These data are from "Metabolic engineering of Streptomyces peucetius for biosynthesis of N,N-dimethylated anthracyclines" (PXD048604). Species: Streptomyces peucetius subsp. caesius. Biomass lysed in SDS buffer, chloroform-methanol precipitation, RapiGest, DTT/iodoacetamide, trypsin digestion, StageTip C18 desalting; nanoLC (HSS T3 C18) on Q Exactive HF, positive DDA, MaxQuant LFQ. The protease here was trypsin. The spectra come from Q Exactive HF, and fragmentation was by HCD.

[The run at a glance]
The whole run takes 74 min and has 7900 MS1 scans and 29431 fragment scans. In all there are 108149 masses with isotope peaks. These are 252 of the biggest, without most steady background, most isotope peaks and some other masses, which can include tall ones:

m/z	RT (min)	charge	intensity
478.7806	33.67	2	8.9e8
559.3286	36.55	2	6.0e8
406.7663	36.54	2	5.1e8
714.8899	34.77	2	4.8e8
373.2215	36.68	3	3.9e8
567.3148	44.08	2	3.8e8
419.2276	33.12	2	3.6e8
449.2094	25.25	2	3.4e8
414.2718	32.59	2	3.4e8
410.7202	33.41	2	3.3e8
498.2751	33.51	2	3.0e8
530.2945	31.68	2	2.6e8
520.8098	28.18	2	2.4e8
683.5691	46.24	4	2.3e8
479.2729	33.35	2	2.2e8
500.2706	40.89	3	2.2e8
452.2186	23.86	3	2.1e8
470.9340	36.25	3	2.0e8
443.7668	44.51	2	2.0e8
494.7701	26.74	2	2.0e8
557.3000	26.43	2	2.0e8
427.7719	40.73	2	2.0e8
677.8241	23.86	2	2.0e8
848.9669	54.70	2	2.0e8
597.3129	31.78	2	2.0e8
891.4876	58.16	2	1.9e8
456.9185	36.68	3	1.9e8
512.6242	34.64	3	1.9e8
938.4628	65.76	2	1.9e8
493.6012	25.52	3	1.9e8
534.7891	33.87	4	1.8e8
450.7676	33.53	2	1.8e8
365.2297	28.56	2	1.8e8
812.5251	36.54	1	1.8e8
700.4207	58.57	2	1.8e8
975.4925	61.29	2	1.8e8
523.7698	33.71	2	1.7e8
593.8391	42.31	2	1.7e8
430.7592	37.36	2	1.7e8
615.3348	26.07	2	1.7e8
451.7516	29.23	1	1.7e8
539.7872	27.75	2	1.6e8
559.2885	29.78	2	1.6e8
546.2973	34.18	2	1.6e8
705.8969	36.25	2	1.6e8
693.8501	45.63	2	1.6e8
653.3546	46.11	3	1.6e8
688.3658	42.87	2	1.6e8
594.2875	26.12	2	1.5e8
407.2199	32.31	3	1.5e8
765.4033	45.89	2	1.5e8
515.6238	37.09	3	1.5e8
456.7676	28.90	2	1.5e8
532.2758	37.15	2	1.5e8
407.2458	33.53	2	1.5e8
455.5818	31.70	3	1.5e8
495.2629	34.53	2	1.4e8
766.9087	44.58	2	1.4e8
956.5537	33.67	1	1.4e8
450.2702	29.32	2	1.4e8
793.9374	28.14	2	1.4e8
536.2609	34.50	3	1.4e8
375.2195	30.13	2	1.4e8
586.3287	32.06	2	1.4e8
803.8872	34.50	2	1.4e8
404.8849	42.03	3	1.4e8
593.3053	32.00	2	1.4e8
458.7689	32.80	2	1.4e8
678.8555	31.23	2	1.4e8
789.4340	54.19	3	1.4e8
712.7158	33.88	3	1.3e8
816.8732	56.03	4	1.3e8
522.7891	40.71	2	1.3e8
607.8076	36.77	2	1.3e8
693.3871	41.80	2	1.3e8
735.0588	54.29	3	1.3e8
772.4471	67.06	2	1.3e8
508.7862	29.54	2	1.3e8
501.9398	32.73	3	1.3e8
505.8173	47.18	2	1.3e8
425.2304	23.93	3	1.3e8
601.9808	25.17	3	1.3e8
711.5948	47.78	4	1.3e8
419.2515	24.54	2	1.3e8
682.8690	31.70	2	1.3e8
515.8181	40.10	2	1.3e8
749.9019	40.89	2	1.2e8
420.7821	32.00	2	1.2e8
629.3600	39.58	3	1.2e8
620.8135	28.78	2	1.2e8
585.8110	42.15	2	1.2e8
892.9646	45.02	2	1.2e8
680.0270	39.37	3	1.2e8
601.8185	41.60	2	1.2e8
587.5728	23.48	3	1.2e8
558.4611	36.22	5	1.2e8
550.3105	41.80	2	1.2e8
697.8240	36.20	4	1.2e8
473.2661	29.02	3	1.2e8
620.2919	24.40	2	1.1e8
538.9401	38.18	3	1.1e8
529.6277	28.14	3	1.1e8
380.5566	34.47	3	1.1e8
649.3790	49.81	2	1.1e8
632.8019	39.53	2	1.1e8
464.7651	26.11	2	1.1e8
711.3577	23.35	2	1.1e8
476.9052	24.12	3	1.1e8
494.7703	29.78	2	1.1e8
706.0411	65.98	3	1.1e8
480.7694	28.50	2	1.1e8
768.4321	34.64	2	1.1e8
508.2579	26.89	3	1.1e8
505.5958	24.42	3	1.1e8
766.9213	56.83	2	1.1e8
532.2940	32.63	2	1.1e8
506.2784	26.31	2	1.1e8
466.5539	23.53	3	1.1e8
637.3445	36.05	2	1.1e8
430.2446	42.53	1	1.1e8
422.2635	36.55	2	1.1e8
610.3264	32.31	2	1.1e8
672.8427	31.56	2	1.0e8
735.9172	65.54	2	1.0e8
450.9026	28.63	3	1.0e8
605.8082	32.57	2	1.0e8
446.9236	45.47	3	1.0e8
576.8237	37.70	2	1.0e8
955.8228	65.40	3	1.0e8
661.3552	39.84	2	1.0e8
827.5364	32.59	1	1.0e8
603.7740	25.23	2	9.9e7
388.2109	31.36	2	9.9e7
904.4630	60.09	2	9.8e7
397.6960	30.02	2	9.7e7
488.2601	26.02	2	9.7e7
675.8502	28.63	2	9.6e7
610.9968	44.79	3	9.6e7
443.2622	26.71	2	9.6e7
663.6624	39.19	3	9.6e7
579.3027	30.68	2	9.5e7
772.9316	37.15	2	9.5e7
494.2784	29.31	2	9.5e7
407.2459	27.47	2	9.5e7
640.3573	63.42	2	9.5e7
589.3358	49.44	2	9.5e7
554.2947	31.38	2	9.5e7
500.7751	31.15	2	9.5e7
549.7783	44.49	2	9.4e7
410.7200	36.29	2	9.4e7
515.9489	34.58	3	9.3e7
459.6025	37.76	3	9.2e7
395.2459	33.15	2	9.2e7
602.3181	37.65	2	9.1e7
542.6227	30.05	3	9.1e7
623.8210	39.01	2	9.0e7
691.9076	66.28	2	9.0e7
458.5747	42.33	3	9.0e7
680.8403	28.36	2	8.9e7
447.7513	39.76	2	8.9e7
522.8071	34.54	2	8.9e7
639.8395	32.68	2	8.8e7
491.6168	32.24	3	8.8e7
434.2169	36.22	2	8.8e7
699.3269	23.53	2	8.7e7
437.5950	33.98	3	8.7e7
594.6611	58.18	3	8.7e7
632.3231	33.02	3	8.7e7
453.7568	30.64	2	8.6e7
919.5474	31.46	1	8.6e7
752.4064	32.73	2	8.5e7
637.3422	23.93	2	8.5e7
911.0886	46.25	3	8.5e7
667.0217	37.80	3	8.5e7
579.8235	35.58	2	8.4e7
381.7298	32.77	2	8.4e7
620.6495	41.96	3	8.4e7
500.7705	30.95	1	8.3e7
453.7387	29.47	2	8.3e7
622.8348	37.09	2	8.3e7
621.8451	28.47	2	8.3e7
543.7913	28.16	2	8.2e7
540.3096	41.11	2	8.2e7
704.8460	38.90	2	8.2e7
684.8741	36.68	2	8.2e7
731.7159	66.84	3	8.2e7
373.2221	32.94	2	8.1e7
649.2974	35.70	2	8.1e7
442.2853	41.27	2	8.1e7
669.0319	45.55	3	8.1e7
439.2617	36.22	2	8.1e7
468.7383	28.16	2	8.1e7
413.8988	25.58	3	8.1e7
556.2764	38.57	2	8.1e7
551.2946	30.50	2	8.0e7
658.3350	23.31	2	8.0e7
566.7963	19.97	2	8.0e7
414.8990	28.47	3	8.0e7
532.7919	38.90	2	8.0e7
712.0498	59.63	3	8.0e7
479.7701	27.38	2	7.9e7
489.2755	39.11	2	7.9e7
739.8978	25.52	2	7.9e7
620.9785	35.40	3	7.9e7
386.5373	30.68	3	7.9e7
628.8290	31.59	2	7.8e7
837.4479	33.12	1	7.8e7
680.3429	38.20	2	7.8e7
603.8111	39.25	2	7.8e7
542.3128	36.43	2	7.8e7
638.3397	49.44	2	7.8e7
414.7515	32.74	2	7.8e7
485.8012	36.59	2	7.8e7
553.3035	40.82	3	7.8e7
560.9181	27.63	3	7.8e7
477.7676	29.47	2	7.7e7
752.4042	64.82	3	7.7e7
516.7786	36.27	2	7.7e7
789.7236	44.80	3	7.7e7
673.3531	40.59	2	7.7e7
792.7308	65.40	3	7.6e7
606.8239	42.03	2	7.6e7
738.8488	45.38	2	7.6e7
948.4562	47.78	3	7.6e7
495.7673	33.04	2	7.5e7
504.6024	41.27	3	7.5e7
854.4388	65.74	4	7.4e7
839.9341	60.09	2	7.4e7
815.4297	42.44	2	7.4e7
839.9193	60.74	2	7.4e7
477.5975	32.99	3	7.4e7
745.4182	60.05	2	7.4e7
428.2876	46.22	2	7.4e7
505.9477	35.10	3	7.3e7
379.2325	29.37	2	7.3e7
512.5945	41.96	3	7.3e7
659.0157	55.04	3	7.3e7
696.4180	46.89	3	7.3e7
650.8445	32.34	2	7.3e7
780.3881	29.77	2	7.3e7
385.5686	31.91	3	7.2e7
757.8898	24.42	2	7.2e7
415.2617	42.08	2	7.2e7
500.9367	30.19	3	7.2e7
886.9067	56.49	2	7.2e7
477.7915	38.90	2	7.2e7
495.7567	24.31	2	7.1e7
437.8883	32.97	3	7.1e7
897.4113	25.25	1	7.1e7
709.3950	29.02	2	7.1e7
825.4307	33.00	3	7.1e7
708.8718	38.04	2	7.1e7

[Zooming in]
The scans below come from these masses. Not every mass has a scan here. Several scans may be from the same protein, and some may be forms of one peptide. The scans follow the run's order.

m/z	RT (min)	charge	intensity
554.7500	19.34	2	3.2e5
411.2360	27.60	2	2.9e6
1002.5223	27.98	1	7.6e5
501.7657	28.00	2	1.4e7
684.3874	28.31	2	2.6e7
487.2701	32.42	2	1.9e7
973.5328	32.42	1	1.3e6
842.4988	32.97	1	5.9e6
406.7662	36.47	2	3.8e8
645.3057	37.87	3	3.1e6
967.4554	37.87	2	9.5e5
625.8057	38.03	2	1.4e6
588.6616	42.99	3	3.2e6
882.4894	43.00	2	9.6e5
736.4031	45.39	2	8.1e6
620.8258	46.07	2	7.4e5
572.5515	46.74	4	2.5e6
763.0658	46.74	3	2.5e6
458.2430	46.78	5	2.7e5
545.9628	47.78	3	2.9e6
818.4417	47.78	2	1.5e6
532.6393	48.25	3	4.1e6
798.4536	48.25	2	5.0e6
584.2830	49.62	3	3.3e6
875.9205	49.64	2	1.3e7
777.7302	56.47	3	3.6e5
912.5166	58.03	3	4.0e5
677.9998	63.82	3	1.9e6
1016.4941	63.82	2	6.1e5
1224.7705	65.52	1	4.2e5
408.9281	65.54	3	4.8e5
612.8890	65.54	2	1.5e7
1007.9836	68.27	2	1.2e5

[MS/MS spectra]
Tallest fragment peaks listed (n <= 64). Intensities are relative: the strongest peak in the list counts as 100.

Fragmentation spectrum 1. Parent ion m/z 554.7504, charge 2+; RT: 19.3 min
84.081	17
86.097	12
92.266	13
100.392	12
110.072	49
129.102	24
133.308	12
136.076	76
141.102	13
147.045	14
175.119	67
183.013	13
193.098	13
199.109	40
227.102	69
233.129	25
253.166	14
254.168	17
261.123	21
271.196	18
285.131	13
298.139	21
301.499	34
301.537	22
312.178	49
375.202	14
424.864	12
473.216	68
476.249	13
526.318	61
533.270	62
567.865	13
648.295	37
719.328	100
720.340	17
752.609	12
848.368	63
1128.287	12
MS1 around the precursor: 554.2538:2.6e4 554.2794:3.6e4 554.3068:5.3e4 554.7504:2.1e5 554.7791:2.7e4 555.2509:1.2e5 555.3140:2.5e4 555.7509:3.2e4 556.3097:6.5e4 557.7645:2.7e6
ID: YPEADGTAER (prob. 0.99)
Labelled peaks:
84.081	17	n/a
86.097	12	n/a
92.266	13	n/a
100.392	12	n/a
110.072	49	n/a
129.102	24	n/a
133.308	12	n/a
136.076	76	Imm-Y
141.102	13	n/a
147.045	14	n/a
175.119	67	y1
183.013	13	n/a
193.098	13	n/a
199.109	40	int. PE-CO
227.102	69	int. PE
233.129	25	a2
253.166	14	n/a
254.168	17	n/a
261.123	21	b2
271.196	18	n/a
285.131	13	n/a
298.139	21	int. PEA
301.499	34	n/a
301.537	22	n/a
312.178	49	n/a
375.202	14	y3
424.864	12	n/a
473.216	68	y9^2
476.249	13	y4
526.318	61	n/a
533.270	62	y5
567.865	13	n/a
648.295	37	y6
719.328	100	y7
720.340	17	n/a
752.609	12	n/a
848.368	63	y8
1128.287	12	n/a

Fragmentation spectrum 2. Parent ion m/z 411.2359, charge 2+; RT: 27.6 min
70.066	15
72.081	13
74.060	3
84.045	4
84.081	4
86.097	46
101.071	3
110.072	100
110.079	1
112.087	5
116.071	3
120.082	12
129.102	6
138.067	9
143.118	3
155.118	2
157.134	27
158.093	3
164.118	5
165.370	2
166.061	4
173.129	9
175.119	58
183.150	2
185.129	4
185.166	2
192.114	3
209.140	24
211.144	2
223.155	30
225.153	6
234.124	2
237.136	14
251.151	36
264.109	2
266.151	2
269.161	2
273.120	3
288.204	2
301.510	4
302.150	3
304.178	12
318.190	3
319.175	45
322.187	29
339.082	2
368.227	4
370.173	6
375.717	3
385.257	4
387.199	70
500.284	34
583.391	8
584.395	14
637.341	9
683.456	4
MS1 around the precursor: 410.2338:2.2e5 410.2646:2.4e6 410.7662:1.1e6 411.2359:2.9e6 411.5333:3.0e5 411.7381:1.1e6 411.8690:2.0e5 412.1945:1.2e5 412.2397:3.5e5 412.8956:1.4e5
ID: ALHLPDR (prob. 0.80); or anything else (prob. 0.20)
Protein: Phenylalanine--tRNA ligase beta subunit (pheT, A0ABY6I5A8), if the peptide is right
Labelled peaks:
70.066	15	Imm-P
72.081	13	n/a
74.060	3	n/a
84.045	4	n/a
84.081	4	n/a
86.097	46	Imm-L/I
101.071	3	n/a
110.072	100	Imm-H
110.079	1	n/a
112.087	5	Imm-R-NH3
116.071	3	n/a
120.082	12	n/a
129.102	6	n/a
138.067	9	n/a
143.118	3	n/a
155.118	2	n/a
157.134	27	a2
158.093	3	y1-NH3
164.118	5	n/a
165.370	2	n/a
166.061	4	n/a
173.129	9	n/a
175.119	58	y1
183.150	2	int. LP-CO
185.129	4	b2
185.166	2	n/a
192.114	3	n/a
209.140	24	n/a
211.144	2	int. LP
223.155	30	int. LH-CO
225.153	6	n/a
234.124	2	n/a
237.136	14	n/a
251.151	36	int. LH
264.109	2	n/a
266.151	2	n/a
269.161	2	n/a
273.120	3	y2-NH3
288.204	2	n/a
301.510	4	n/a
302.150	3	n/a
304.178	12	b3-H2O
318.190	3	n/a
319.175	45	y5^2
322.187	29	b3
339.082	2	n/a
368.227	4	n/a
370.173	6	y3-NH3
375.717	3	y6^2
385.257	4	n/a
387.199	70	y3
500.284	34	y4
583.391	8	n/a
584.395	14	n/a
637.341	9	y5
683.456	4	n/a

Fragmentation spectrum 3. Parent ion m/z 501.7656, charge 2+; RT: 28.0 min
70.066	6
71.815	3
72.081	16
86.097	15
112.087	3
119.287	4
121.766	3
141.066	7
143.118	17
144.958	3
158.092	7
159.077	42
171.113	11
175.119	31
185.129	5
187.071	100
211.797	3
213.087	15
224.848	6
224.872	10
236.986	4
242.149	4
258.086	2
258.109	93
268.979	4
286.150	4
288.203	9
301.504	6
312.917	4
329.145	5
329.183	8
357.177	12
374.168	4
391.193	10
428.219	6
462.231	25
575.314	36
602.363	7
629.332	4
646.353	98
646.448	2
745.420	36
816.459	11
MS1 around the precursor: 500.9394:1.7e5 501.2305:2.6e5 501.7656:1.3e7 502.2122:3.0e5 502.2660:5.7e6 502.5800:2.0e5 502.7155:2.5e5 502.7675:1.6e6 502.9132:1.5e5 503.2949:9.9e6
ID: DAAVALASER (prob. 0.99)
Protein: Phenylalanine--tRNA ligase beta subunit (pheT, A0ABY6I5A8)
Labelled peaks:
70.066	6	n/a
71.815	3	n/a
72.081	16	Imm-V
86.097	15	Imm-L/I
112.087	3	Imm-R-NH3
119.287	4	n/a
121.766	3	n/a
141.066	7	n/a
143.118	17	int. AV-CO
144.958	3	n/a
158.092	7	y1-NH3
159.077	42	a2
171.113	11	int. AV
175.119	31	y1
185.129	5	int. AL
187.071	100	b2
211.797	3	n/a
213.087	15	n/a
224.848	6	n/a
224.872	10	n/a
236.986	4	n/a
242.149	4	int. AAV
258.086	2	n/a
258.109	93	b3
268.979	4	n/a
286.150	4	y2-H2O
288.203	9	n/a
301.504	6	n/a
312.917	4	n/a
329.145	5	n/a
329.183	8	a4
357.177	12	b4
374.168	4	y3-NH3
391.193	10	y3
428.219	6	b5
462.231	25	y4
575.314	36	y5
602.363	7	n/a
629.332	4	n/a
646.353	98	y6
646.448	2	n/a
745.420	36	y7
816.459	11	y8

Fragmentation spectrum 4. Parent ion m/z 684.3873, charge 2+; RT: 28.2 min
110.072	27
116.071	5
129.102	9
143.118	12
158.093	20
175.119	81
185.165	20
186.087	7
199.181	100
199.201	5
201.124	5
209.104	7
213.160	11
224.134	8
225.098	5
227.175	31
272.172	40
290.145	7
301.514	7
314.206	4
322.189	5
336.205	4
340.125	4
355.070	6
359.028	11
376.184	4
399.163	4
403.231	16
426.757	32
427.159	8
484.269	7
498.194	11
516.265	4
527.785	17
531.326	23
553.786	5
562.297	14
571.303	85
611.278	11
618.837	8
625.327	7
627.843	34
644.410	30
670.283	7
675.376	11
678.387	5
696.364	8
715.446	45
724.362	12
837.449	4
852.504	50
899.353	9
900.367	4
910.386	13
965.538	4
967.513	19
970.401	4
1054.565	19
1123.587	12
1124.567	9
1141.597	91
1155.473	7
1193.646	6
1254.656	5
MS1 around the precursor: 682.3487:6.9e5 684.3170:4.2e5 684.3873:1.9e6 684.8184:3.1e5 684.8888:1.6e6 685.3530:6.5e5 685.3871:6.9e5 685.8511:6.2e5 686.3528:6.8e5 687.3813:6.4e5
ID: unidentified

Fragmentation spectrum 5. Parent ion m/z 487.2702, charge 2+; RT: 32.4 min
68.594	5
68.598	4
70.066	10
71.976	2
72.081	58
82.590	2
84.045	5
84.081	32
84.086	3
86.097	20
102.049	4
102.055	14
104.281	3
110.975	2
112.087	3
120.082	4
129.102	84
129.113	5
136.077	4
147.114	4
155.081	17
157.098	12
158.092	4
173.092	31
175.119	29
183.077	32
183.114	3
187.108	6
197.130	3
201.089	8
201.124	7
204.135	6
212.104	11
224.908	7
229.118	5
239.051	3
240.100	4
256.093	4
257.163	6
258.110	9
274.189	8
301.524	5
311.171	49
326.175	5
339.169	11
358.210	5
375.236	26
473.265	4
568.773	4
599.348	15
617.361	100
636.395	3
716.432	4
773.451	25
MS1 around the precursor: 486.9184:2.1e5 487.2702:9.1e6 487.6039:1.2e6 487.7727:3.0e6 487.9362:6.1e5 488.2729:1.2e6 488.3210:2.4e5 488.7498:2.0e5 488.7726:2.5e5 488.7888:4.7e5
ID: EAGVELTVR (prob. 0.99)
Protein: Phenylalanine--tRNA ligase beta subunit (pheT, A0ABY6I5A8)
Labelled peaks:
68.594	5	n/a
68.598	4	n/a
70.066	10	n/a
71.976	2	n/a
72.081	58	Imm-V
82.590	2	n/a
84.045	5	Imm-E-H2O
84.081	32	n/a
84.086	3	n/a
86.097	20	Imm-L/I
102.049	4	n/a
102.055	14	a1
104.281	3	n/a
110.975	2	n/a
112.087	3	Imm-R-NH3
120.082	4	n/a
129.102	84	int. GV-CO
129.113	5	Imm-R
136.077	4	n/a
147.114	4	n/a
155.081	17	n/a
157.098	12	int. GV
158.092	4	y1-NH3
173.092	31	a2
175.119	29	y1
183.077	32	b2-H2O
183.114	3	int. TV-H2O
187.108	6	n/a
197.130	3	n/a
201.089	8	b2
201.124	7	int. TV
204.135	6	n/a
212.104	11	n/a
224.908	7	n/a
229.118	5	int. VE
239.051	3	n/a
240.100	4	b3-H2O
256.093	4	n/a
257.163	6	y2-NH3
258.110	9	b3
274.189	8	y2
301.524	5	n/a
311.171	49	n/a
326.175	5	n/a
339.169	11	b4-H2O
358.210	5	y3-NH3
375.236	26	y3
473.265	4	n/a
568.773	4	n/a
599.348	15	y5-H2O
617.361	100	y5
636.395	3	n/a
716.432	4	y6
773.451	25	y7

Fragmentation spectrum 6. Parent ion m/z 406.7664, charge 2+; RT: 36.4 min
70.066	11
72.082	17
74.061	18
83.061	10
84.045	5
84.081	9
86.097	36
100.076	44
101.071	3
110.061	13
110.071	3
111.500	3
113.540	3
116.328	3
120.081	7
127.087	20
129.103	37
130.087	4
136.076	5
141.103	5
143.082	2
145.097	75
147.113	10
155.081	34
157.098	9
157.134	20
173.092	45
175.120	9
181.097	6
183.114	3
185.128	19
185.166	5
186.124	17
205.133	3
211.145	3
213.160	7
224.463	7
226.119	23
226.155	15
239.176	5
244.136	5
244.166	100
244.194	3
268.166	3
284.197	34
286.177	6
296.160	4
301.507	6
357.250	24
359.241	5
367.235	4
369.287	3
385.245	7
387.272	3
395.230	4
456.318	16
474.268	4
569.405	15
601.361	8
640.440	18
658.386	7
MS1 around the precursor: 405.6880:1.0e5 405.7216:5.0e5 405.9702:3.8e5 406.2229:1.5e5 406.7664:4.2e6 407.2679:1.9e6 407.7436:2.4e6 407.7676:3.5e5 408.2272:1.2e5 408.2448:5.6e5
ID: ATALVLPK (prob. 0.99)
Labelled peaks:
70.066	11	Imm-P
72.082	17	Imm-V
74.061	18	Imm-T
83.061	10	n/a
84.045	5	n/a
84.081	9	Imm-K-NH3
86.097	36	Imm-L/I
100.076	44	n/a
101.071	3	n/a
110.061	13	n/a
110.071	3	n/a
111.500	3	n/a
113.540	3	n/a
116.328	3	n/a
120.081	7	n/a
127.087	20	n/a
129.103	37	y1-H2O
130.087	4	y1-NH3
136.076	5	n/a
141.103	5	n/a
143.082	2	n/a
145.097	75	a2
147.113	10	y1
155.081	34	b2-H2O
157.098	9	n/a
157.134	20	int. AL-CO
173.092	45	b2
175.120	9	n/a
181.097	6	n/a
183.114	3	n/a
185.128	19	int. AL
185.166	5	int. LV-CO
186.124	17	n/a
205.133	3	n/a
211.145	3	int. LP
213.160	7	int. LV
224.463	7	n/a
226.119	23	b3-H2O
226.155	15	y2-H2O
239.176	5	n/a
244.136	5	n/a
244.166	100	y2
244.194	3	n/a
268.166	3	int. TAL-H2O
284.197	34	int. ALV
286.177	6	int. TAL
296.160	4	n/a
301.507	6	n/a
357.250	24	y3
359.241	5	n/a
367.235	4	n/a
369.287	3	n/a
385.245	7	int. TALV
387.272	3	n/a
395.230	4	n/a
456.318	16	y4
474.268	4	n/a
569.405	15	y5
601.361	8	n/a
640.440	18	y6
658.386	7	n/a

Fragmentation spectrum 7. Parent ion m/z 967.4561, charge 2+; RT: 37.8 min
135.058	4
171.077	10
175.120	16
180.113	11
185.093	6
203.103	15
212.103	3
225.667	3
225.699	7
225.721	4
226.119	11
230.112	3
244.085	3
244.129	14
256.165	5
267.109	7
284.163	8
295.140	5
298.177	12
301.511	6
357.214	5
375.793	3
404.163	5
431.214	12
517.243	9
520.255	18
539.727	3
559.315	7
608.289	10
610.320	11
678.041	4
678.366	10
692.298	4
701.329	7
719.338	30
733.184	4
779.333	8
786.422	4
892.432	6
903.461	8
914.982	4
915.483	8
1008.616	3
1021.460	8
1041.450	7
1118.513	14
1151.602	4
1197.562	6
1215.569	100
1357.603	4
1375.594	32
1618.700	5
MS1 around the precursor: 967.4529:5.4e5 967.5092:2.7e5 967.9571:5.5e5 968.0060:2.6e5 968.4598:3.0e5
ID: TTLDKC[+57.0215]PPELSGDVMDR (prob. 0.99)
Protein: Cell shape-determining protein MreB (mreB, A0ABY6IHJ0)
Labelled peaks:
135.058	4	n/a
171.077	10	n/a
175.120	16	y1
180.113	11	n/a
185.093	6	b2-H2O
203.103	15	b2
212.103	3	n/a
225.667	3	n/a
225.699	7	n/a
225.721	4	n/a
226.119	11	n/a
230.112	3	n/a
244.085	3	n/a
244.129	14	int. DK
256.165	5	n/a
267.109	7	n/a
284.163	8	n/a
295.140	5	n/a
298.177	12	b3-H2O
301.511	6	n/a
357.214	5	int. LDK
375.793	3	n/a
404.163	5	y3-NH3
431.214	12	b4
517.243	9	int. LDKC[+57.0215]
520.255	18	y4
539.727	3	n/a
559.315	7	b5
608.289	10	y11^2
610.320	11	n/a
678.041	4	n/a
678.366	10	n/a
692.298	4	y6
701.329	7	b6-H2O
719.338	30	b6
733.184	4	n/a
779.333	8	y7
786.422	4	n/a
892.432	6	y8
903.461	8	n/a
914.982	4	n/a
915.483	8	n/a
1008.616	3	n/a
1021.460	8	y9
1041.450	7	n/a
1118.513	14	y10
1151.602	4	n/a
1197.562	6	y11-H2O
1215.569	100	y11
1357.603	4	y12-H2O
1375.594	32	y12
1618.700	5	y14

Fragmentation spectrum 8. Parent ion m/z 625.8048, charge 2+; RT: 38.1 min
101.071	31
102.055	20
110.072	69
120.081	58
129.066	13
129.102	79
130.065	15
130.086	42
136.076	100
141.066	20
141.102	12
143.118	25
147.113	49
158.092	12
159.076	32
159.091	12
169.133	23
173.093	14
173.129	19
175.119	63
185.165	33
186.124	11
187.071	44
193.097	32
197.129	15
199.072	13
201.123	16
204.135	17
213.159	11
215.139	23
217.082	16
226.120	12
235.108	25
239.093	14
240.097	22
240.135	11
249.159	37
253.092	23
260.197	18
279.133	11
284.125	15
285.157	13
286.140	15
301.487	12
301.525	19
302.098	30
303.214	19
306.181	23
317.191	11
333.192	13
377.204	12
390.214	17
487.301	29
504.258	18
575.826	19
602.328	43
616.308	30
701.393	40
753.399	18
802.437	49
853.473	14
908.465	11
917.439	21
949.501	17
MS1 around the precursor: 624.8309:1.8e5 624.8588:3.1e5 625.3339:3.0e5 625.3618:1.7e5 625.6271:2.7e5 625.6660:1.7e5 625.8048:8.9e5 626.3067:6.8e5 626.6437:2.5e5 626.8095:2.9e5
ID: GEDFTVDAVAAR (prob. 0.99)
Labelled peaks:
101.071	31	n/a
102.055	20	Imm-E
110.072	69	n/a
120.081	58	Imm-F
129.066	13	n/a
129.102	79	n/a
130.065	15	n/a
130.086	42	n/a
136.076	100	n/a
141.066	20	n/a
141.102	12	n/a
143.118	25	n/a
147.113	49	n/a
158.092	12	y1-NH3
159.076	32	a2
159.091	12	n/a
169.133	23	n/a
173.093	14	n/a
173.129	19	n/a
175.119	63	y1
185.165	33	n/a
186.124	11	n/a
187.071	44	b2
193.097	32	n/a
197.129	15	n/a
199.072	13	n/a
201.123	16	n/a
204.135	17	n/a
213.159	11	n/a
215.139	23	n/a
217.082	16	n/a
226.120	12	n/a
235.108	25	n/a
239.093	14	n/a
240.097	22	n/a
240.135	11	n/a
249.159	37	n/a
253.092	23	n/a
260.197	18	n/a
279.133	11	n/a
284.125	15	n/a
285.157	13	n/a
286.140	15	int. VDA
301.487	12	n/a
301.525	19	n/a
302.098	30	b3
303.214	19	n/a
306.181	23	n/a
317.191	11	y3
333.192	13	n/a
377.204	12	n/a
390.214	17	n/a
487.301	29	y5
504.258	18	n/a
575.826	19	n/a
602.328	43	y6
616.308	30	n/a
701.393	40	y7
753.399	18	n/a
802.437	49	y8
853.473	14	n/a
908.465	11	n/a
917.439	21	n/a
949.501	17	y9

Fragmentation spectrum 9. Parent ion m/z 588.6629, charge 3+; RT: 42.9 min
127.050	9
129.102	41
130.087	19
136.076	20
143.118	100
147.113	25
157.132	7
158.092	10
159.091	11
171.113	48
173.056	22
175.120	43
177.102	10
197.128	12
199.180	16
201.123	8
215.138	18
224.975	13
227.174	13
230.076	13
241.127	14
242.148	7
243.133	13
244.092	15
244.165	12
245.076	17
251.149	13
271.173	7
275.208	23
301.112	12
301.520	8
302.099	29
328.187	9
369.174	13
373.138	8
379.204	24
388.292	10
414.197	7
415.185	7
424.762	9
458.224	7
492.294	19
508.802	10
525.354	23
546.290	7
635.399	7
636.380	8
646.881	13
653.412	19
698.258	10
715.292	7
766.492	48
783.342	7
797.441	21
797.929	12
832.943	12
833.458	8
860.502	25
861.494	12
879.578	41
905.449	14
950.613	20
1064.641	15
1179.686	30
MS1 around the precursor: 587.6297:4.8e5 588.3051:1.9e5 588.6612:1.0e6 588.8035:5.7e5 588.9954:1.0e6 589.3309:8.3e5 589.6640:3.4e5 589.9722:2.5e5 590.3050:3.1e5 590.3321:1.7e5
ID: VAGDELDNAIIQHIKK (prob. 0.99)
Protein: Cell shape-determining protein MreB (mreB, A0ABY6IHJ0)
Labelled peaks:
127.050	9	n/a
129.102	41	y1-H2O
130.087	19	y1-NH3
136.076	20	n/a
143.118	100	a2
147.113	25	y1
157.132	7	n/a
158.092	10	n/a
159.091	11	n/a
171.113	48	b2
173.056	22	int. GD
175.120	43	n/a
177.102	10	n/a
197.128	12	n/a
199.180	16	int. II-CO
201.123	8	n/a
215.138	18	int. EL-CO
224.975	13	n/a
227.174	13	int. II
230.076	13	int. DN
241.127	14	n/a
242.148	7	int. IQ
243.133	13	int. EL
244.092	15	int. AGD
244.165	12	n/a
245.076	17	int. DE
251.149	13	int. HI
271.173	7	n/a
275.208	23	y2
301.112	12	int. DNA
301.520	8	n/a
302.099	29	int. GDE
328.187	9	n/a
369.174	13	n/a
373.138	8	int. AGDE
379.204	24	n/a
388.292	10	y3
414.197	7	int. LDNA
415.185	7	int. GDEL
424.762	9	n/a
458.224	7	n/a
492.294	19	int. IIQH
508.802	10	n/a
525.354	23	y4
546.290	7	n/a
635.399	7	n/a
636.380	8	y5-NH3
646.881	13	y11^2
653.412	19	y5
698.258	10	n/a
715.292	7	n/a
766.492	48	y6
783.342	7	n/a
797.441	21	y14^2
797.929	12	n/a
832.943	12	y15^2
833.458	8	n/a
860.502	25	n/a
861.494	12	n/a
879.578	41	y7
905.449	14	n/a
950.613	20	y8
1064.641	15	n/a
1179.686	30	y10

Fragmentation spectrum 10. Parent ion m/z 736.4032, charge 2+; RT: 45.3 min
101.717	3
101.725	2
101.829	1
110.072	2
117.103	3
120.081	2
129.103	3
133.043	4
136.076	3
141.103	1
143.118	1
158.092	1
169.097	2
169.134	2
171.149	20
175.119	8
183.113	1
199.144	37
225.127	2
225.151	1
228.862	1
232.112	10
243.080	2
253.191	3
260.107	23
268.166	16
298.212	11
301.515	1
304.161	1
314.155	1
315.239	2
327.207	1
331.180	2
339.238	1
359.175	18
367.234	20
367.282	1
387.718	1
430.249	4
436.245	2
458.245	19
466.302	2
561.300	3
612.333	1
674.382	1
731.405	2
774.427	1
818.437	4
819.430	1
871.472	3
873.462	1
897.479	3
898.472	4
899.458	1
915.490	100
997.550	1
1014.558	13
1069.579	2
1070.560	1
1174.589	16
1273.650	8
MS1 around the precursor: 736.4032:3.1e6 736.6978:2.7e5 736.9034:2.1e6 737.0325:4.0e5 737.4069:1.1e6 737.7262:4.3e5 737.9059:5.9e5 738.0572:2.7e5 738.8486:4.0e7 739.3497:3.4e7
ID: VVVC[+57.0215]VPSGITGVER (prob. 0.99)
Protein: Cell shape-determining protein MreB (mreB, A0ABY6IHJ0)
Labelled peaks:
101.717	3	n/a
101.725	2	n/a
101.829	1	n/a
110.072	2	n/a
117.103	3	n/a
120.081	2	n/a
129.103	3	n/a
133.043	4	Imm-C(cam)
136.076	3	n/a
141.103	1	n/a
143.118	1	n/a
158.092	1	y1-NH3
169.097	2	n/a
169.134	2	n/a
171.149	20	a2
175.119	8	y1
183.113	1	n/a
199.144	37	b2
225.127	2	n/a
225.151	1	n/a
228.862	1	n/a
232.112	10	int. VC[+57.0215]-CO
243.080	2	n/a
253.191	3	n/a
260.107	23	int. VC[+57.0215]
268.166	16	n/a
298.212	11	b3
301.515	1	n/a
304.161	1	y2
314.155	1	n/a
315.239	2	n/a
327.207	1	n/a
331.180	2	n/a
339.238	1	n/a
359.175	18	int. VVC[+57.0215]
367.234	20	n/a
367.282	1	n/a
387.718	1	n/a
430.249	4	a4
436.245	2	n/a
458.245	19	b4
466.302	2	n/a
561.300	3	y5
612.333	1	n/a
674.382	1	y6
731.405	2	y7
774.427	1	n/a
818.437	4	y8
819.430	1	n/a
871.472	3	n/a
873.462	1	n/a
897.479	3	y9-H2O
898.472	4	y9-NH3
899.458	1	n/a
915.490	100	y9
997.550	1	n/a
1014.558	13	y10
1069.579	2	b11
1070.560	1	n/a
1174.589	16	y11
1273.650	8	y12

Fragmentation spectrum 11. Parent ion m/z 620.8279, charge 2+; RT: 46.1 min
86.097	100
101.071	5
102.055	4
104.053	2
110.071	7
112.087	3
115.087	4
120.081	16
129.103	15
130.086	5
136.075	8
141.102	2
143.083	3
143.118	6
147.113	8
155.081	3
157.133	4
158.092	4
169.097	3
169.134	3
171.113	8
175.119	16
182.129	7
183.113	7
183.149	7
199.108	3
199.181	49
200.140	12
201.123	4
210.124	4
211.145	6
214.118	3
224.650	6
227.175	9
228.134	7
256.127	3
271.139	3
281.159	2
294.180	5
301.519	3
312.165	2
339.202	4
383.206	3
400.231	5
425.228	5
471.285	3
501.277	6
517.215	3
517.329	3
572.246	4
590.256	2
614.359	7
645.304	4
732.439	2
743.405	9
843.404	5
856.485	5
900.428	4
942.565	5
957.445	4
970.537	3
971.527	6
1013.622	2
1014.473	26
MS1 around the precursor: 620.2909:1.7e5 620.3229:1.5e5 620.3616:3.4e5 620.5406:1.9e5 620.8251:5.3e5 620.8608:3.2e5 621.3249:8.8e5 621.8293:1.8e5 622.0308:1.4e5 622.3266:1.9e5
ID: IIGGGPTGYMFK (prob. 0.99)
Protein: Signal transduction histidine-protein kinase/phosphatase MprB (OGH68_22960, A0ABY6IAQ8)
Labelled peaks:
86.097	100	Imm-L/I
101.071	5	n/a
102.055	4	n/a
104.053	2	Imm-M
110.071	7	n/a
112.087	3	n/a
115.087	4	n/a
120.081	16	Imm-F
129.103	15	y1-H2O
130.086	5	y1-NH3
136.075	8	Imm-Y
141.102	2	n/a
143.083	3	n/a
143.118	6	int. IG-CO
147.113	8	y1
155.081	3	int. GP
157.133	4	n/a
158.092	4	n/a
169.097	3	n/a
169.134	3	n/a
171.113	8	int. IG
175.119	16	n/a
182.129	7	n/a
183.113	7	n/a
183.149	7	n/a
199.108	3	int. PT
199.181	49	a2
200.140	12	n/a
201.123	4	n/a
210.124	4	n/a
211.145	6	n/a
214.118	3	n/a
224.650	6	n/a
227.175	9	b2
228.134	7	int. IGG
256.127	3	int. GPT
271.139	3	n/a
281.159	2	n/a
294.180	5	y2
301.519	3	n/a
312.165	2	n/a
339.202	4	n/a
383.206	3	n/a
400.231	5	n/a
425.228	5	y3
471.285	3	n/a
501.277	6	n/a
517.215	3	n/a
517.329	3	n/a
572.246	4	n/a
590.256	2	n/a
614.359	7	n/a
645.304	4	y5
732.439	2	n/a
743.405	9	n/a
843.404	5	y7
856.485	5	n/a
900.428	4	y8
942.565	5	n/a
957.445	4	y9
970.537	3	n/a
971.527	6	n/a
1013.622	2	n/a
1014.473	26	y10

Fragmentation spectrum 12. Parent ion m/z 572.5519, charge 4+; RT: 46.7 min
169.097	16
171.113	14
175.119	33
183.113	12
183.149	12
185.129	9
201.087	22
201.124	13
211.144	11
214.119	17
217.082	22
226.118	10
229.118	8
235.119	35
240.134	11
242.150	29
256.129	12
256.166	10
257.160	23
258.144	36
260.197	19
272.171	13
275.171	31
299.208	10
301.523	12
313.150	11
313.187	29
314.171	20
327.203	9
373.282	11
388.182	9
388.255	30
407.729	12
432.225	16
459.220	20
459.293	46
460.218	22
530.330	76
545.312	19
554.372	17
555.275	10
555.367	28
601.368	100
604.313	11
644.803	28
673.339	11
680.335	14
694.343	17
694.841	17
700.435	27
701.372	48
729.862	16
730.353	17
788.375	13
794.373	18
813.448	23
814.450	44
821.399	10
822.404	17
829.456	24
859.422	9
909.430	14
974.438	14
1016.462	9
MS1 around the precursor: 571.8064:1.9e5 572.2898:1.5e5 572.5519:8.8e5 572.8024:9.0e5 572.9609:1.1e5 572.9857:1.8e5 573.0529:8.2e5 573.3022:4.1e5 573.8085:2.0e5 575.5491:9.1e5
ID: SDKGALTDADKADVAEVAAALQK (prob. 0.99)
Labelled peaks:
169.097	16	n/a
171.113	14	n/a
175.119	33	n/a
183.113	12	n/a
183.149	12	n/a
185.129	9	n/a
201.087	22	n/a
201.124	13	n/a
211.144	11	n/a
214.119	17	int. AAA
217.082	22	n/a
226.118	10	n/a
229.118	8	n/a
235.119	35	n/a
240.134	11	n/a
242.150	29	int. GAL
256.129	12	n/a
256.166	10	int. AAL
257.160	23	y2-H2O
258.144	36	y2-NH3
260.197	19	n/a
272.171	13	n/a
275.171	31	y2
299.208	10	n/a
301.523	12	n/a
313.150	11	b3-H2O
313.187	29	int. ALQ
314.171	20	n/a
327.203	9	int. AAAL
373.282	11	n/a
388.182	9	b4
388.255	30	y3
407.729	12	n/a
432.225	16	n/a
459.220	20	b5
459.293	46	y4
460.218	22	n/a
530.330	76	y5
545.312	19	n/a
554.372	17	n/a
555.275	10	b6-NH3
555.367	28	n/a
601.368	100	y6
604.313	11	n/a
644.803	28	b13^2
673.339	11	n/a
680.335	14	n/a
694.343	17	b14^2
694.841	17	b14^2 M+1
700.435	27	y7
701.372	48	n/a
729.862	16	b15^2
730.353	17	n/a
788.375	13	b8
794.373	18	b16^2
813.448	23	n/a
814.450	44	n/a
821.399	10	n/a
822.404	17	n/a
829.456	24	n/a
859.422	9	b9
909.430	14	n/a
974.438	14	b10
1016.462	9	n/a

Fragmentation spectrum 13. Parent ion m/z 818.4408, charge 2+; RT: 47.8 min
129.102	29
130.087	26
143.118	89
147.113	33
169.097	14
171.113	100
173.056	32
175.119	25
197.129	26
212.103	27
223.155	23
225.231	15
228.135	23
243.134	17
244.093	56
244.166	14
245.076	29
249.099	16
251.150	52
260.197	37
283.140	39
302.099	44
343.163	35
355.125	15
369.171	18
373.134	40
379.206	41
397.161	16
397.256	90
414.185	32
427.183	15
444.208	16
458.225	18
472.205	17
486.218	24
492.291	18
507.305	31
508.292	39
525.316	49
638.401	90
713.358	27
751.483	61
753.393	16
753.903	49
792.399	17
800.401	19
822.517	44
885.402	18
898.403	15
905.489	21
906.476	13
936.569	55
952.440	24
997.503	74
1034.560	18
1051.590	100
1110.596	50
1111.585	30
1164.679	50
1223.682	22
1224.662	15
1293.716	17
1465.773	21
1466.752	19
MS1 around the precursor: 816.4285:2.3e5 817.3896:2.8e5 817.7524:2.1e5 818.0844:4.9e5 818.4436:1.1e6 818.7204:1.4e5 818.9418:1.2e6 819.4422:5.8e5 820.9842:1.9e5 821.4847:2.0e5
Compared with scan 9, this peptide measures about 128.10 Da lighter. Recurring here: scan 9's b2 and y1. Moved by the same mass: that scan's y3 to 260.197 (y2 here), y4 to 397.256 (y3 here), y5 to 525.316 (y4 here), y6 to 638.401 (y5 here), y7 to 751.483 (y6 here).
ID: VAGDELDNAIIQHIK (prob. 0.99)
Protein: Cell shape-determining protein MreB (mreB, A0ABY6IHJ0)
Labelled peaks:
129.102	29	y1-H2O
130.087	26	y1-NH3
143.118	89	a2
147.113	33	y1
169.097	14	n/a
171.113	100	b2
173.056	32	int. GD
175.119	25	n/a
197.129	26	n/a
212.103	27	n/a
223.155	23	int. HI-CO
225.231	15	n/a
228.135	23	b3
243.134	17	int. EL
244.093	56	int. AGD
244.166	14	n/a
245.076	29	int. DE
249.099	16	n/a
251.150	52	int. HI
260.197	37	y2
283.140	39	n/a
302.099	44	int. GDE
343.163	35	b4
355.125	15	n/a
369.171	18	n/a
373.134	40	int. AGDE
379.206	41	n/a
397.161	16	n/a
397.256	90	y3
414.185	32	n/a
427.183	15	n/a
444.208	16	a5
458.225	18	n/a
472.205	17	b5
486.218	24	n/a
492.291	18	int. IIQH
507.305	31	y4-H2O
508.292	39	y4-NH3
525.316	49	y4
638.401	90	y5
713.358	27	n/a
751.483	61	y6
753.393	16	n/a
753.903	49	n/a
792.399	17	n/a
800.401	19	n/a
822.517	44	y7
885.402	18	b9
898.403	15	n/a
905.489	21	n/a
906.476	13	n/a
936.569	55	y8
952.440	24	n/a
997.503	74	n/a
1034.560	18	y9-NH3
1051.590	100	y9
1110.596	50	n/a
1111.585	30	n/a
1164.679	50	y10
1223.682	22	n/a
1224.662	15	n/a
1293.716	17	y11
1465.773	21	y13
1466.752	19	n/a

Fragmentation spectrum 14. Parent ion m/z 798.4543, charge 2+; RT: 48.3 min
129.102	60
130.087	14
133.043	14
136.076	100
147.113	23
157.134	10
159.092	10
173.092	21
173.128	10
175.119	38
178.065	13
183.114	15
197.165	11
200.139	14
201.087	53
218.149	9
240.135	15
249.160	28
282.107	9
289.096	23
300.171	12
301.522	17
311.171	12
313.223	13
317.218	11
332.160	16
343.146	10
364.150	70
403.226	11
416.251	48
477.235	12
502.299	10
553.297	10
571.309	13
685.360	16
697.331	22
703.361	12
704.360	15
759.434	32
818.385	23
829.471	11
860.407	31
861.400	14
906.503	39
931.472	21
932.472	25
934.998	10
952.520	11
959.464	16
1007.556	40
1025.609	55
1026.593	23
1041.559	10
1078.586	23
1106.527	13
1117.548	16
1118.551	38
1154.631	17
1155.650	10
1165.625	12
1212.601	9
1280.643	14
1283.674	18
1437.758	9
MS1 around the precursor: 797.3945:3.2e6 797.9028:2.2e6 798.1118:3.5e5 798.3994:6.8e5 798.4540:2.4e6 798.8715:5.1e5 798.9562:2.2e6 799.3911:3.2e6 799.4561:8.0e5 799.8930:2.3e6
ID: KAIEEPVNAIVDAVK (prob. 0.99)
Protein: Cell shape-determining protein MreB (mreB, A0ABY6IHJ0)
Labelled peaks:
129.102	60	y1-H2O
130.087	14	y1-NH3
133.043	14	n/a
136.076	100	n/a
147.113	23	y1
157.134	10	n/a
159.092	10	n/a
173.092	21	n/a
173.128	10	n/a
175.119	38	n/a
178.065	13	n/a
183.114	15	b2-NH3
197.165	11	n/a
200.139	14	b2
201.087	53	n/a
218.149	9	n/a
240.135	15	n/a
249.160	28	n/a
282.107	9	n/a
289.096	23	n/a
300.171	12	n/a
301.522	17	n/a
311.171	12	n/a
313.223	13	b3
317.218	11	y3
332.160	16	n/a
343.146	10	n/a
364.150	70	n/a
403.226	11	n/a
416.251	48	n/a
477.235	12	n/a
502.299	10	n/a
553.297	10	b5-H2O
571.309	13	b5
685.360	16	n/a
697.331	22	n/a
703.361	12	n/a
704.360	15	n/a
759.434	32	n/a
818.385	23	n/a
829.471	11	y8
860.407	31	n/a
861.400	14	n/a
906.503	39	n/a
931.472	21	n/a
932.472	25	n/a
934.998	10	n/a
952.520	11	b9
959.464	16	n/a
1007.556	40	n/a
1025.609	55	y10
1026.593	23	n/a
1041.559	10	n/a
1078.586	23	n/a
1106.527	13	n/a
1117.548	16	n/a
1118.551	38	n/a
1154.631	17	y11
1155.650	10	n/a
1165.625	12	n/a
1212.601	9	n/a
1280.643	14	n/a
1283.674	18	y12
1437.758	9	n/a
Further peaks fit a co-eluting peptide: AEYIWIDGTEPTAK (2+, m/z 797.40): 201.087 b2, 218.149 y2, 364.150 b3, 416.251 y4, 477.235 b4, 703.361 y7, 818.385 y8, 931.472 y9, 1117.548 y10

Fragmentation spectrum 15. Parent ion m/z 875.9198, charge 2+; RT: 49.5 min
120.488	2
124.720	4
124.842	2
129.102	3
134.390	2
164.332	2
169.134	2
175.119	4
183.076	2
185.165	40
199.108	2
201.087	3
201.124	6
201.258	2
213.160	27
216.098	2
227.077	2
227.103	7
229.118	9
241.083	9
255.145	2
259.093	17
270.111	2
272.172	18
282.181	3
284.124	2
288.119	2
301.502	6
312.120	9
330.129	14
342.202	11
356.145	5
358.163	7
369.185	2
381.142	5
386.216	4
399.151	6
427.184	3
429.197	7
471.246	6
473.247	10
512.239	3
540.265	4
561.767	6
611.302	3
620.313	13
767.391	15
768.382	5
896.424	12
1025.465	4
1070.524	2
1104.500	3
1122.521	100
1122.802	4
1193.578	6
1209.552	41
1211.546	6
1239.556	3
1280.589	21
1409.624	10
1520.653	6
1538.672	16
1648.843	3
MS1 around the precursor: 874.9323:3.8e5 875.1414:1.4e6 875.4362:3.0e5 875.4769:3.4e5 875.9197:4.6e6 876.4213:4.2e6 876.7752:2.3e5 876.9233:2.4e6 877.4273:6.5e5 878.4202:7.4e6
ID: IVEEASPEEFFSNPR (prob. 0.99)
Labelled peaks:
120.488	2	n/a
124.720	4	n/a
124.842	2	n/a
129.102	3	n/a
134.390	2	n/a
164.332	2	n/a
169.134	2	n/a
175.119	4	y1
183.076	2	int. EA-H2O
185.165	40	a2
199.108	2	int. PE-CO
201.087	3	int. EA
201.124	6	int. VE-CO
201.258	2	n/a
213.160	27	b2
216.098	2	n/a
227.077	2	n/a
227.103	7	int. PE
229.118	9	int. VE
241.083	9	int. EE-H2O
255.145	2	y2-NH3
259.093	17	int. EE
270.111	2	n/a
272.172	18	y2
282.181	3	n/a
284.124	2	n/a
288.119	2	int. EAS
301.502	6	n/a
312.120	9	int. EEA-H2O
330.129	14	int. EEA
342.202	11	b3
356.145	5	int. PEE
358.163	7	int. VEE
369.185	2	y3-NH3
381.142	5	n/a
386.216	4	y3
399.151	6	n/a
427.184	3	n/a
429.197	7	int. VEEA
471.246	6	b4
473.247	10	y4
512.239	3	n/a
540.265	4	n/a
561.767	6	y9^2
611.302	3	b6-H2O
620.313	13	y5
767.391	15	y6
768.382	5	n/a
896.424	12	y7
1025.465	4	y8
1070.524	2	n/a
1104.500	3	y9-H2O
1122.521	100	y9
1122.802	4	n/a
1193.578	6	n/a
1209.552	41	y10
1211.546	6	n/a
1239.556	3	n/a
1280.589	21	y11
1409.624	10	y12
1520.653	6	y13-H2O
1538.672	16	y13
1648.843	3	n/a

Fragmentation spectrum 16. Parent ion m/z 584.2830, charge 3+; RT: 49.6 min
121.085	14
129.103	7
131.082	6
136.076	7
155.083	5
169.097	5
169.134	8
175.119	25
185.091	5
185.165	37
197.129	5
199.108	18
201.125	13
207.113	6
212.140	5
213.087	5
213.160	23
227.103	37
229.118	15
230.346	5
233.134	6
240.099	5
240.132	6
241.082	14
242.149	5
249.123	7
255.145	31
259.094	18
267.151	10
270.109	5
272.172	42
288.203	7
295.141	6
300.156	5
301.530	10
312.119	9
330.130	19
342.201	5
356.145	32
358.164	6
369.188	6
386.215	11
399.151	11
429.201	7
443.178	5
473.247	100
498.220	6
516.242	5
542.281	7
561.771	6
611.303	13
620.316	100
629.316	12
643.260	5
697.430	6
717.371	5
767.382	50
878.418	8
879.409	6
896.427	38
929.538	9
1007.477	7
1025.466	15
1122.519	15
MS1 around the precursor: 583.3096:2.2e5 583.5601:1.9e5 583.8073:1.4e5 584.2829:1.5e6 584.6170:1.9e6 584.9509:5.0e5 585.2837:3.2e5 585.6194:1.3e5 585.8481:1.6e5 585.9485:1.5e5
Same neutral mass as scan 15, in a different charge state and at about the same time. The peaks in common include scan 15's y3, y4, y5, y6, y7, y8, y9 and y9^2.
ID: IVEEASPEEFFSNPR (prob. 0.99)
Labelled peaks:
121.085	14	n/a
129.103	7	n/a
131.082	6	n/a
136.076	7	n/a
155.083	5	n/a
169.097	5	n/a
169.134	8	n/a
175.119	25	y1
185.091	5	int. SP
185.165	37	a2
197.129	5	n/a
199.108	18	int. PE-CO
201.125	13	int. VE-CO
207.113	6	n/a
212.140	5	n/a
213.087	5	n/a
213.160	23	b2
227.103	37	int. PE
229.118	15	int. VE
230.346	5	n/a
233.134	6	n/a
240.099	5	n/a
240.132	6	n/a
241.082	14	int. EE-H2O
242.149	5	n/a
249.123	7	n/a
255.145	31	y2-NH3
259.094	18	int. EE
267.151	10	n/a
270.109	5	n/a
272.172	42	y2
288.203	7	n/a
295.141	6	n/a
300.156	5	n/a
301.530	10	n/a
312.119	9	int. EEA-H2O
330.130	19	int. EEA
342.201	5	b3
356.145	32	int. PEE
358.164	6	int. VEE
369.188	6	y3-NH3
386.215	11	y3
399.151	11	n/a
429.201	7	int. VEEA
443.178	5	int. SPEE
473.247	100	y4
498.220	6	n/a
516.242	5	n/a
542.281	7	b5
561.771	6	y9^2
611.303	13	b6-H2O
620.316	100	y5
629.316	12	b6
643.260	5	n/a
697.430	6	n/a
717.371	5	n/a
767.382	50	y6
878.418	8	y7-H2O
879.409	6	y7-NH3
896.427	38	y7
929.538	9	n/a
1007.477	7	n/a
1025.466	15	y8
1122.519	15	y9

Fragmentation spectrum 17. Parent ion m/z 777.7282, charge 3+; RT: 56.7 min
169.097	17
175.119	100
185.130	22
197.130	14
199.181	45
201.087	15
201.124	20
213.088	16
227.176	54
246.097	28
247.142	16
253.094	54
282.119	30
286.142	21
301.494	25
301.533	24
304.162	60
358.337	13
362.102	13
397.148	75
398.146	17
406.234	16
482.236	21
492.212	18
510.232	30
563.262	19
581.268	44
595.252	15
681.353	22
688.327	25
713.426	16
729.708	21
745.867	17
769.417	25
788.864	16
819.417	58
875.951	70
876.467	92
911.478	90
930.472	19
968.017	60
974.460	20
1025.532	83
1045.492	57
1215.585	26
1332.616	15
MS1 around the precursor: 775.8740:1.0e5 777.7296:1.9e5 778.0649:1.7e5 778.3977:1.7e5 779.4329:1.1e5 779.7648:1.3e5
ID: GSHDLALFETGLVFRPTGEER (prob. 0.90)
Protein: Phenylalanine--tRNA ligase beta subunit (pheT, A0ABY6I5A8)
Labelled peaks:
169.097	17	n/a
175.119	100	y1
185.130	22	int. LA
197.130	14	n/a
199.181	45	n/a
201.087	15	n/a
201.124	20	n/a
213.088	16	n/a
227.176	54	n/a
246.097	28	n/a
247.142	16	int. VF
253.094	54	int. HD
282.119	30	b3
286.142	21	n/a
301.494	25	n/a
301.533	24	n/a
304.162	60	y2
358.337	13	n/a
362.102	13	n/a
397.148	75	b4
398.146	17	n/a
406.234	16	n/a
482.236	21	a5
492.212	18	b5-H2O
510.232	30	b5
563.262	19	b6-H2O
581.268	44	b6
595.252	15	n/a
681.353	22	y12^2
688.327	25	y6
713.426	16	n/a
729.708	21	y19^3
745.867	17	n/a
769.417	25	n/a
788.864	16	n/a
819.417	58	y14^2
875.951	70	y15^2
876.467	92	n/a
911.478	90	y16^2
930.472	19	n/a
968.017	60	y17^2
974.460	20	y8-NH3
1025.532	83	y18^2
1045.492	57	n/a
1215.585	26	n/a
1332.616	15	n/a

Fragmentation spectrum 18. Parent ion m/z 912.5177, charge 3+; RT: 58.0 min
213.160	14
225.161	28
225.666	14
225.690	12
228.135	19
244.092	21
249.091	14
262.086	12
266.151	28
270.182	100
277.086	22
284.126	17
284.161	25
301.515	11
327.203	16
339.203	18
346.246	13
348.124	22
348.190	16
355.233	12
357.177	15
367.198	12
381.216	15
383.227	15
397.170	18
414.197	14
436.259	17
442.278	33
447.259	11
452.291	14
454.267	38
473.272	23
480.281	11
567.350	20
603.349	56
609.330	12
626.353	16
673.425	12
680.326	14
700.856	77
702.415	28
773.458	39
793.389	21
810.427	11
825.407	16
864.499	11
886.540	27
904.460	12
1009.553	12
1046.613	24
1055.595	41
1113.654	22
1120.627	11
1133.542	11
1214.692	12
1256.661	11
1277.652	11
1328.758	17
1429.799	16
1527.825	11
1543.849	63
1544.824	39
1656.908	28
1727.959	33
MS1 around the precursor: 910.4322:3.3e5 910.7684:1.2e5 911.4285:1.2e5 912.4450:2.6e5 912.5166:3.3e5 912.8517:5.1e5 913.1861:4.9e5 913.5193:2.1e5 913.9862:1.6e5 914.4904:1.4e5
ID: GIVLNEPSVVAINTNTGGILAVGAEAKK (prob. 0.99)
Protein: Cell shape-determining protein MreB (mreB, A0ABY6IHJ0)
Labelled peaks:
213.160	14	n/a
225.161	28	n/a
225.666	14	n/a
225.690	12	n/a
228.135	19	int. GGI
244.092	21	n/a
249.091	14	n/a
262.086	12	n/a
266.151	28	int. PSV-H2O
270.182	100	b3
277.086	22	n/a
284.126	17	n/a
284.161	25	int. PSV
301.515	11	n/a
327.203	16	int. VLN
339.203	18	n/a
346.246	13	y3
348.124	22	n/a
348.190	16	n/a
355.233	12	int. GILA
357.177	15	int. LNE
367.198	12	n/a
381.216	15	n/a
383.227	15	int. PSVV
397.170	18	n/a
414.197	14	n/a
436.259	17	n/a
442.278	33	n/a
447.259	11	n/a
452.291	14	n/a
454.267	38	int. PSVVA
473.272	23	n/a
480.281	11	b5-NH3
567.350	20	int. PSVVAI
603.349	56	y6
609.330	12	b6-NH3
626.353	16	b6
673.425	12	n/a
680.326	14	n/a
700.856	77	n/a
702.415	28	y7
773.458	39	y8
793.389	21	n/a
810.427	11	b8
825.407	16	n/a
864.499	11	y18^2
886.540	27	y9
904.460	12	n/a
1009.553	12	n/a
1046.613	24	n/a
1055.595	41	y22^2
1113.654	22	y12
1120.627	11	n/a
1133.542	11	n/a
1214.692	12	y13
1256.661	11	n/a
1277.652	11	n/a
1328.758	17	y14
1429.799	16	y15
1527.825	11	n/a
1543.849	63	y16
1544.824	39	n/a
1656.908	28	y17
1727.959	33	y18

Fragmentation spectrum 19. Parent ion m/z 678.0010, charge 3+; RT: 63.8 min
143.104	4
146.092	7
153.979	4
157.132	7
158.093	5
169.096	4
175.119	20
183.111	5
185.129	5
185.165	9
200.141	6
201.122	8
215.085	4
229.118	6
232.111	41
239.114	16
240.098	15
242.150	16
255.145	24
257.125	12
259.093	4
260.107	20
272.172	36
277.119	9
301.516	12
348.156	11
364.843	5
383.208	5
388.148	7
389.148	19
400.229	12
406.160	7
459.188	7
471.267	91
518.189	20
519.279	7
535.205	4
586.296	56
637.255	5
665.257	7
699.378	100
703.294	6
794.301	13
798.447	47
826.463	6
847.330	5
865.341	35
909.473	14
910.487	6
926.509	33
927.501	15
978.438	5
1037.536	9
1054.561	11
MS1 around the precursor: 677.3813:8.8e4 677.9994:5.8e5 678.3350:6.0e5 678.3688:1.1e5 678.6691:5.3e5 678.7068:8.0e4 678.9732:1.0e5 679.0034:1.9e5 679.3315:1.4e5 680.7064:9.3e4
ID: C[+57.0215]VEEFEALQQVLDAQPR (prob. 0.99)
Protein: Cell shape-determining protein MreB (mreB, A0ABY6IHJ0)
Labelled peaks:
143.104	4	n/a
146.092	7	n/a
153.979	4	n/a
157.132	7	int. AL-CO
158.093	5	y1-NH3
169.096	4	n/a
175.119	20	y1
183.111	5	n/a
185.129	5	int. AL
185.165	9	n/a
200.141	6	n/a
201.122	8	int. VE-CO
215.085	4	n/a
229.118	6	int. VE
232.111	41	a2
239.114	16	n/a
240.098	15	n/a
242.150	16	int. LQ
255.145	24	y2-NH3
257.125	12	int. QQ
259.093	4	int. EE
260.107	20	b2
272.172	36	y2
277.119	9	int. EF
301.516	12	n/a
348.156	11	int. FEA
364.843	5	n/a
383.208	5	y3-NH3
388.148	7	int. EEF-H2O
389.148	19	b3
400.229	12	y3
406.160	7	int. EEF
459.188	7	n/a
471.267	91	y4
518.189	20	b4
519.279	7	y9-NH3^2
535.205	4	int. EEFE
586.296	56	y5
637.255	5	n/a
665.257	7	b5
699.378	100	y6
703.294	6	n/a
794.301	13	b6
798.447	47	y7
826.463	6	n/a
847.330	5	b7-H2O
865.341	35	b7
909.473	14	y8-NH3
910.487	6	n/a
926.509	33	y8
927.501	15	n/a
978.438	5	b8
1037.536	9	y9-NH3
1054.561	11	y9

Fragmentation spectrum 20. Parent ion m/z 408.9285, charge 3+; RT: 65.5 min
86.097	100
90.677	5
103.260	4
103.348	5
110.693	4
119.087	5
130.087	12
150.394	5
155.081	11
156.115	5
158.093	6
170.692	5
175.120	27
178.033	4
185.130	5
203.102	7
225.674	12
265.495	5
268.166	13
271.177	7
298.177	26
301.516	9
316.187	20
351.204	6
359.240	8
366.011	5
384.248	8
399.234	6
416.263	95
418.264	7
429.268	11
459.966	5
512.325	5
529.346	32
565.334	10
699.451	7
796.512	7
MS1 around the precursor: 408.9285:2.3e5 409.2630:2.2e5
ID: TTLLPGLLGALR (prob. 0.99)
Protein: Phenylalanine--tRNA ligase beta subunit (pheT, A0ABY6I5A8)
Labelled peaks:
86.097	100	Imm-L/I
90.677	5	n/a
103.260	4	n/a
103.348	5	n/a
110.693	4	n/a
119.087	5	n/a
130.087	12	n/a
150.394	5	n/a
155.081	11	int. PG
156.115	5	n/a
158.093	6	y1-NH3
170.692	5	n/a
175.120	27	y1
178.033	4	n/a
185.130	5	int. AL
203.102	7	b2
225.674	12	n/a
265.495	5	n/a
268.166	13	int. LPG
271.177	7	y2-NH3
298.177	26	b3-H2O
301.516	9	n/a
316.187	20	b3
351.204	6	n/a
359.240	8	y3
366.011	5	n/a
384.248	8	n/a
399.234	6	y4-NH3
416.263	95	y4
418.264	7	n/a
429.268	11	b4
459.966	5	n/a
512.325	5	y5-NH3
529.346	32	y5
565.334	10	b6-H2O
699.451	7	y7
796.512	7	y8

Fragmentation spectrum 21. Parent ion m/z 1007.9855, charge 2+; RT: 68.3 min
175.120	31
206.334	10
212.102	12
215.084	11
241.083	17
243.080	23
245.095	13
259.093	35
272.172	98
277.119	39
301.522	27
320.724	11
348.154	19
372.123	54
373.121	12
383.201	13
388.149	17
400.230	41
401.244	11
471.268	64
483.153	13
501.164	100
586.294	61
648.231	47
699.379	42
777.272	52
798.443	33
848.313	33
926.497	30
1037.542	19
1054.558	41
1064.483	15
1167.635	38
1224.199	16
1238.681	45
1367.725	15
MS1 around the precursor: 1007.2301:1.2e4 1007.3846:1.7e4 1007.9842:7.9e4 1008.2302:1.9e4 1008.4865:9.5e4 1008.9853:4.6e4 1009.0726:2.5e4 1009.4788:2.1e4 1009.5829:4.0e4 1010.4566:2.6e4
Relative to scan 19, the neutral mass is about 17.02 Da lighter. The peaks in common include scan 19's y2, y3, y4, y5, y6, y7, y8 and y9. Shifted by that mass: that scan's b2 to 243.080, b3 to 372.123, b4 to 501.164, b5 to 648.231, b6 to 777.272.
ID: C[+39.9949]VEEFEALQQVLDAQPR (prob. 0.75); or anything else (prob. 0.25)
Protein: Cell shape-determining protein MreB (mreB, A0ABY6IHJ0), if the peptide is right
Labelled peaks:
175.120	31	y1
206.334	10	n/a
212.102	12	n/a
215.084	11	a2
241.083	17	int. EE-H2O
243.080	23	b2
245.095	13	n/a
259.093	35	int. EE
272.172	98	y2
277.119	39	int. EF
301.522	27	n/a
320.724	11	n/a
348.154	19	int. FEA
372.123	54	b3
373.121	12	n/a
383.201	13	y3-NH3
388.149	17	n/a
400.230	41	y3
401.244	11	n/a
471.268	64	y4
483.153	13	b4-H2O
501.164	100	b4
586.294	61	y5
648.231	47	b5
699.379	42	y6
777.272	52	b6
798.443	33	y7
848.313	33	b7
926.497	30	y8
1037.542	19	y9-NH3
1054.558	41	y9
1064.483	15	n/a
1167.635	38	y10
1224.199	16	n/a
1238.681	45	y11
1367.725	15	y12

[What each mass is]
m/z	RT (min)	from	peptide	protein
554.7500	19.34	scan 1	YPEADGTAER	-
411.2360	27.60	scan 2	ALHLPDR (uncertain)	pheT, if the peptide is right
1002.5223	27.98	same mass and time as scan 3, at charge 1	DAAVALASER	pheT
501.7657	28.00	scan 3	DAAVALASER	pheT
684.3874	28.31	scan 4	unknown	-
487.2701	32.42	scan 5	EAGVELTVR	pheT
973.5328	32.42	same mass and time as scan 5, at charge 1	EAGVELTVR	pheT
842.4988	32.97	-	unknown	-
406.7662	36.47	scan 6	ATALVLPK	-
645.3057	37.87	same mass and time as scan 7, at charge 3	TTLDKC[+57.0215]PPELSGDVMDR	mreB
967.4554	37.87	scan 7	TTLDKC[+57.0215]PPELSGDVMDR	mreB
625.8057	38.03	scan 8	GEDFTVDAVAAR	-
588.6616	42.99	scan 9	VAGDELDNAIIQHIKK	mreB
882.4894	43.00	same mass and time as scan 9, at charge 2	VAGDELDNAIIQHIKK	mreB
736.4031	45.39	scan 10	VVVC[+57.0215]VPSGITGVER	mreB
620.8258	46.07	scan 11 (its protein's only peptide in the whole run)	IIGGGPTGYMFK	Signal transduction histidine-protein kinase/phosphatase MprB (A0ABY6IAQ8) (rests on one peptide)
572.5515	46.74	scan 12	SDKGALTDADKADVAEVAAALQK	-
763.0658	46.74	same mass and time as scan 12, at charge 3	SDKGALTDADKADVAEVAAALQK	-
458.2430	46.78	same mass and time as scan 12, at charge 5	SDKGALTDADKADVAEVAAALQK	-
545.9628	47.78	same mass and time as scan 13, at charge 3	VAGDELDNAIIQHIK	mreB
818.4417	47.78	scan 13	VAGDELDNAIIQHIK	mreB
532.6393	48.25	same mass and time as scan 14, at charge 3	KAIEEPVNAIVDAVK	mreB
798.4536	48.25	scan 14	KAIEEPVNAIVDAVK	mreB
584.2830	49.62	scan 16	IVEEASPEEFFSNPR	-
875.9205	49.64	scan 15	IVEEASPEEFFSNPR	-
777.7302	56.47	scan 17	GSHDLALFETGLVFRPTGEER	pheT
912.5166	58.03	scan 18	GIVLNEPSVVAINTNTGGILAVGAEAKK	mreB
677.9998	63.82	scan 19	C[+57.0215]VEEFEALQQVLDAQPR	mreB
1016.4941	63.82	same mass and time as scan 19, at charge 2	C[+57.0215]VEEFEALQQVLDAQPR	mreB
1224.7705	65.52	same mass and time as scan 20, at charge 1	TTLLPGLLGALR	pheT
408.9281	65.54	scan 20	TTLLPGLLGALR	pheT
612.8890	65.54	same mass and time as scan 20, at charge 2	TTLLPGLLGALR	pheT
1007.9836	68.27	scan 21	C[+39.9949]VEEFEALQQVLDAQPR (uncertain)	mreB, if the peptide is right

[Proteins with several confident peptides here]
- Scans 3, 5, 17 and 20: 4 peptides of Phenylalanine--tRNA ligase beta subunit (pheT, A0ABY6I5A8). These scans cover residues 562-573, 579-599, 664-672 and 820-829 of its 837 residues. Scan 2 may belong here too.
- Scans 7, 9, 10, 13, 14, 18 and 19: 7 peptides of Cell shape-determining protein MreB (mreB, A0ABY6IHJ0). These scans cover residues 25-52, 100-113, 179-194, 248-279 and 322-338 of its 339 residues. Scan 21 may belong here too.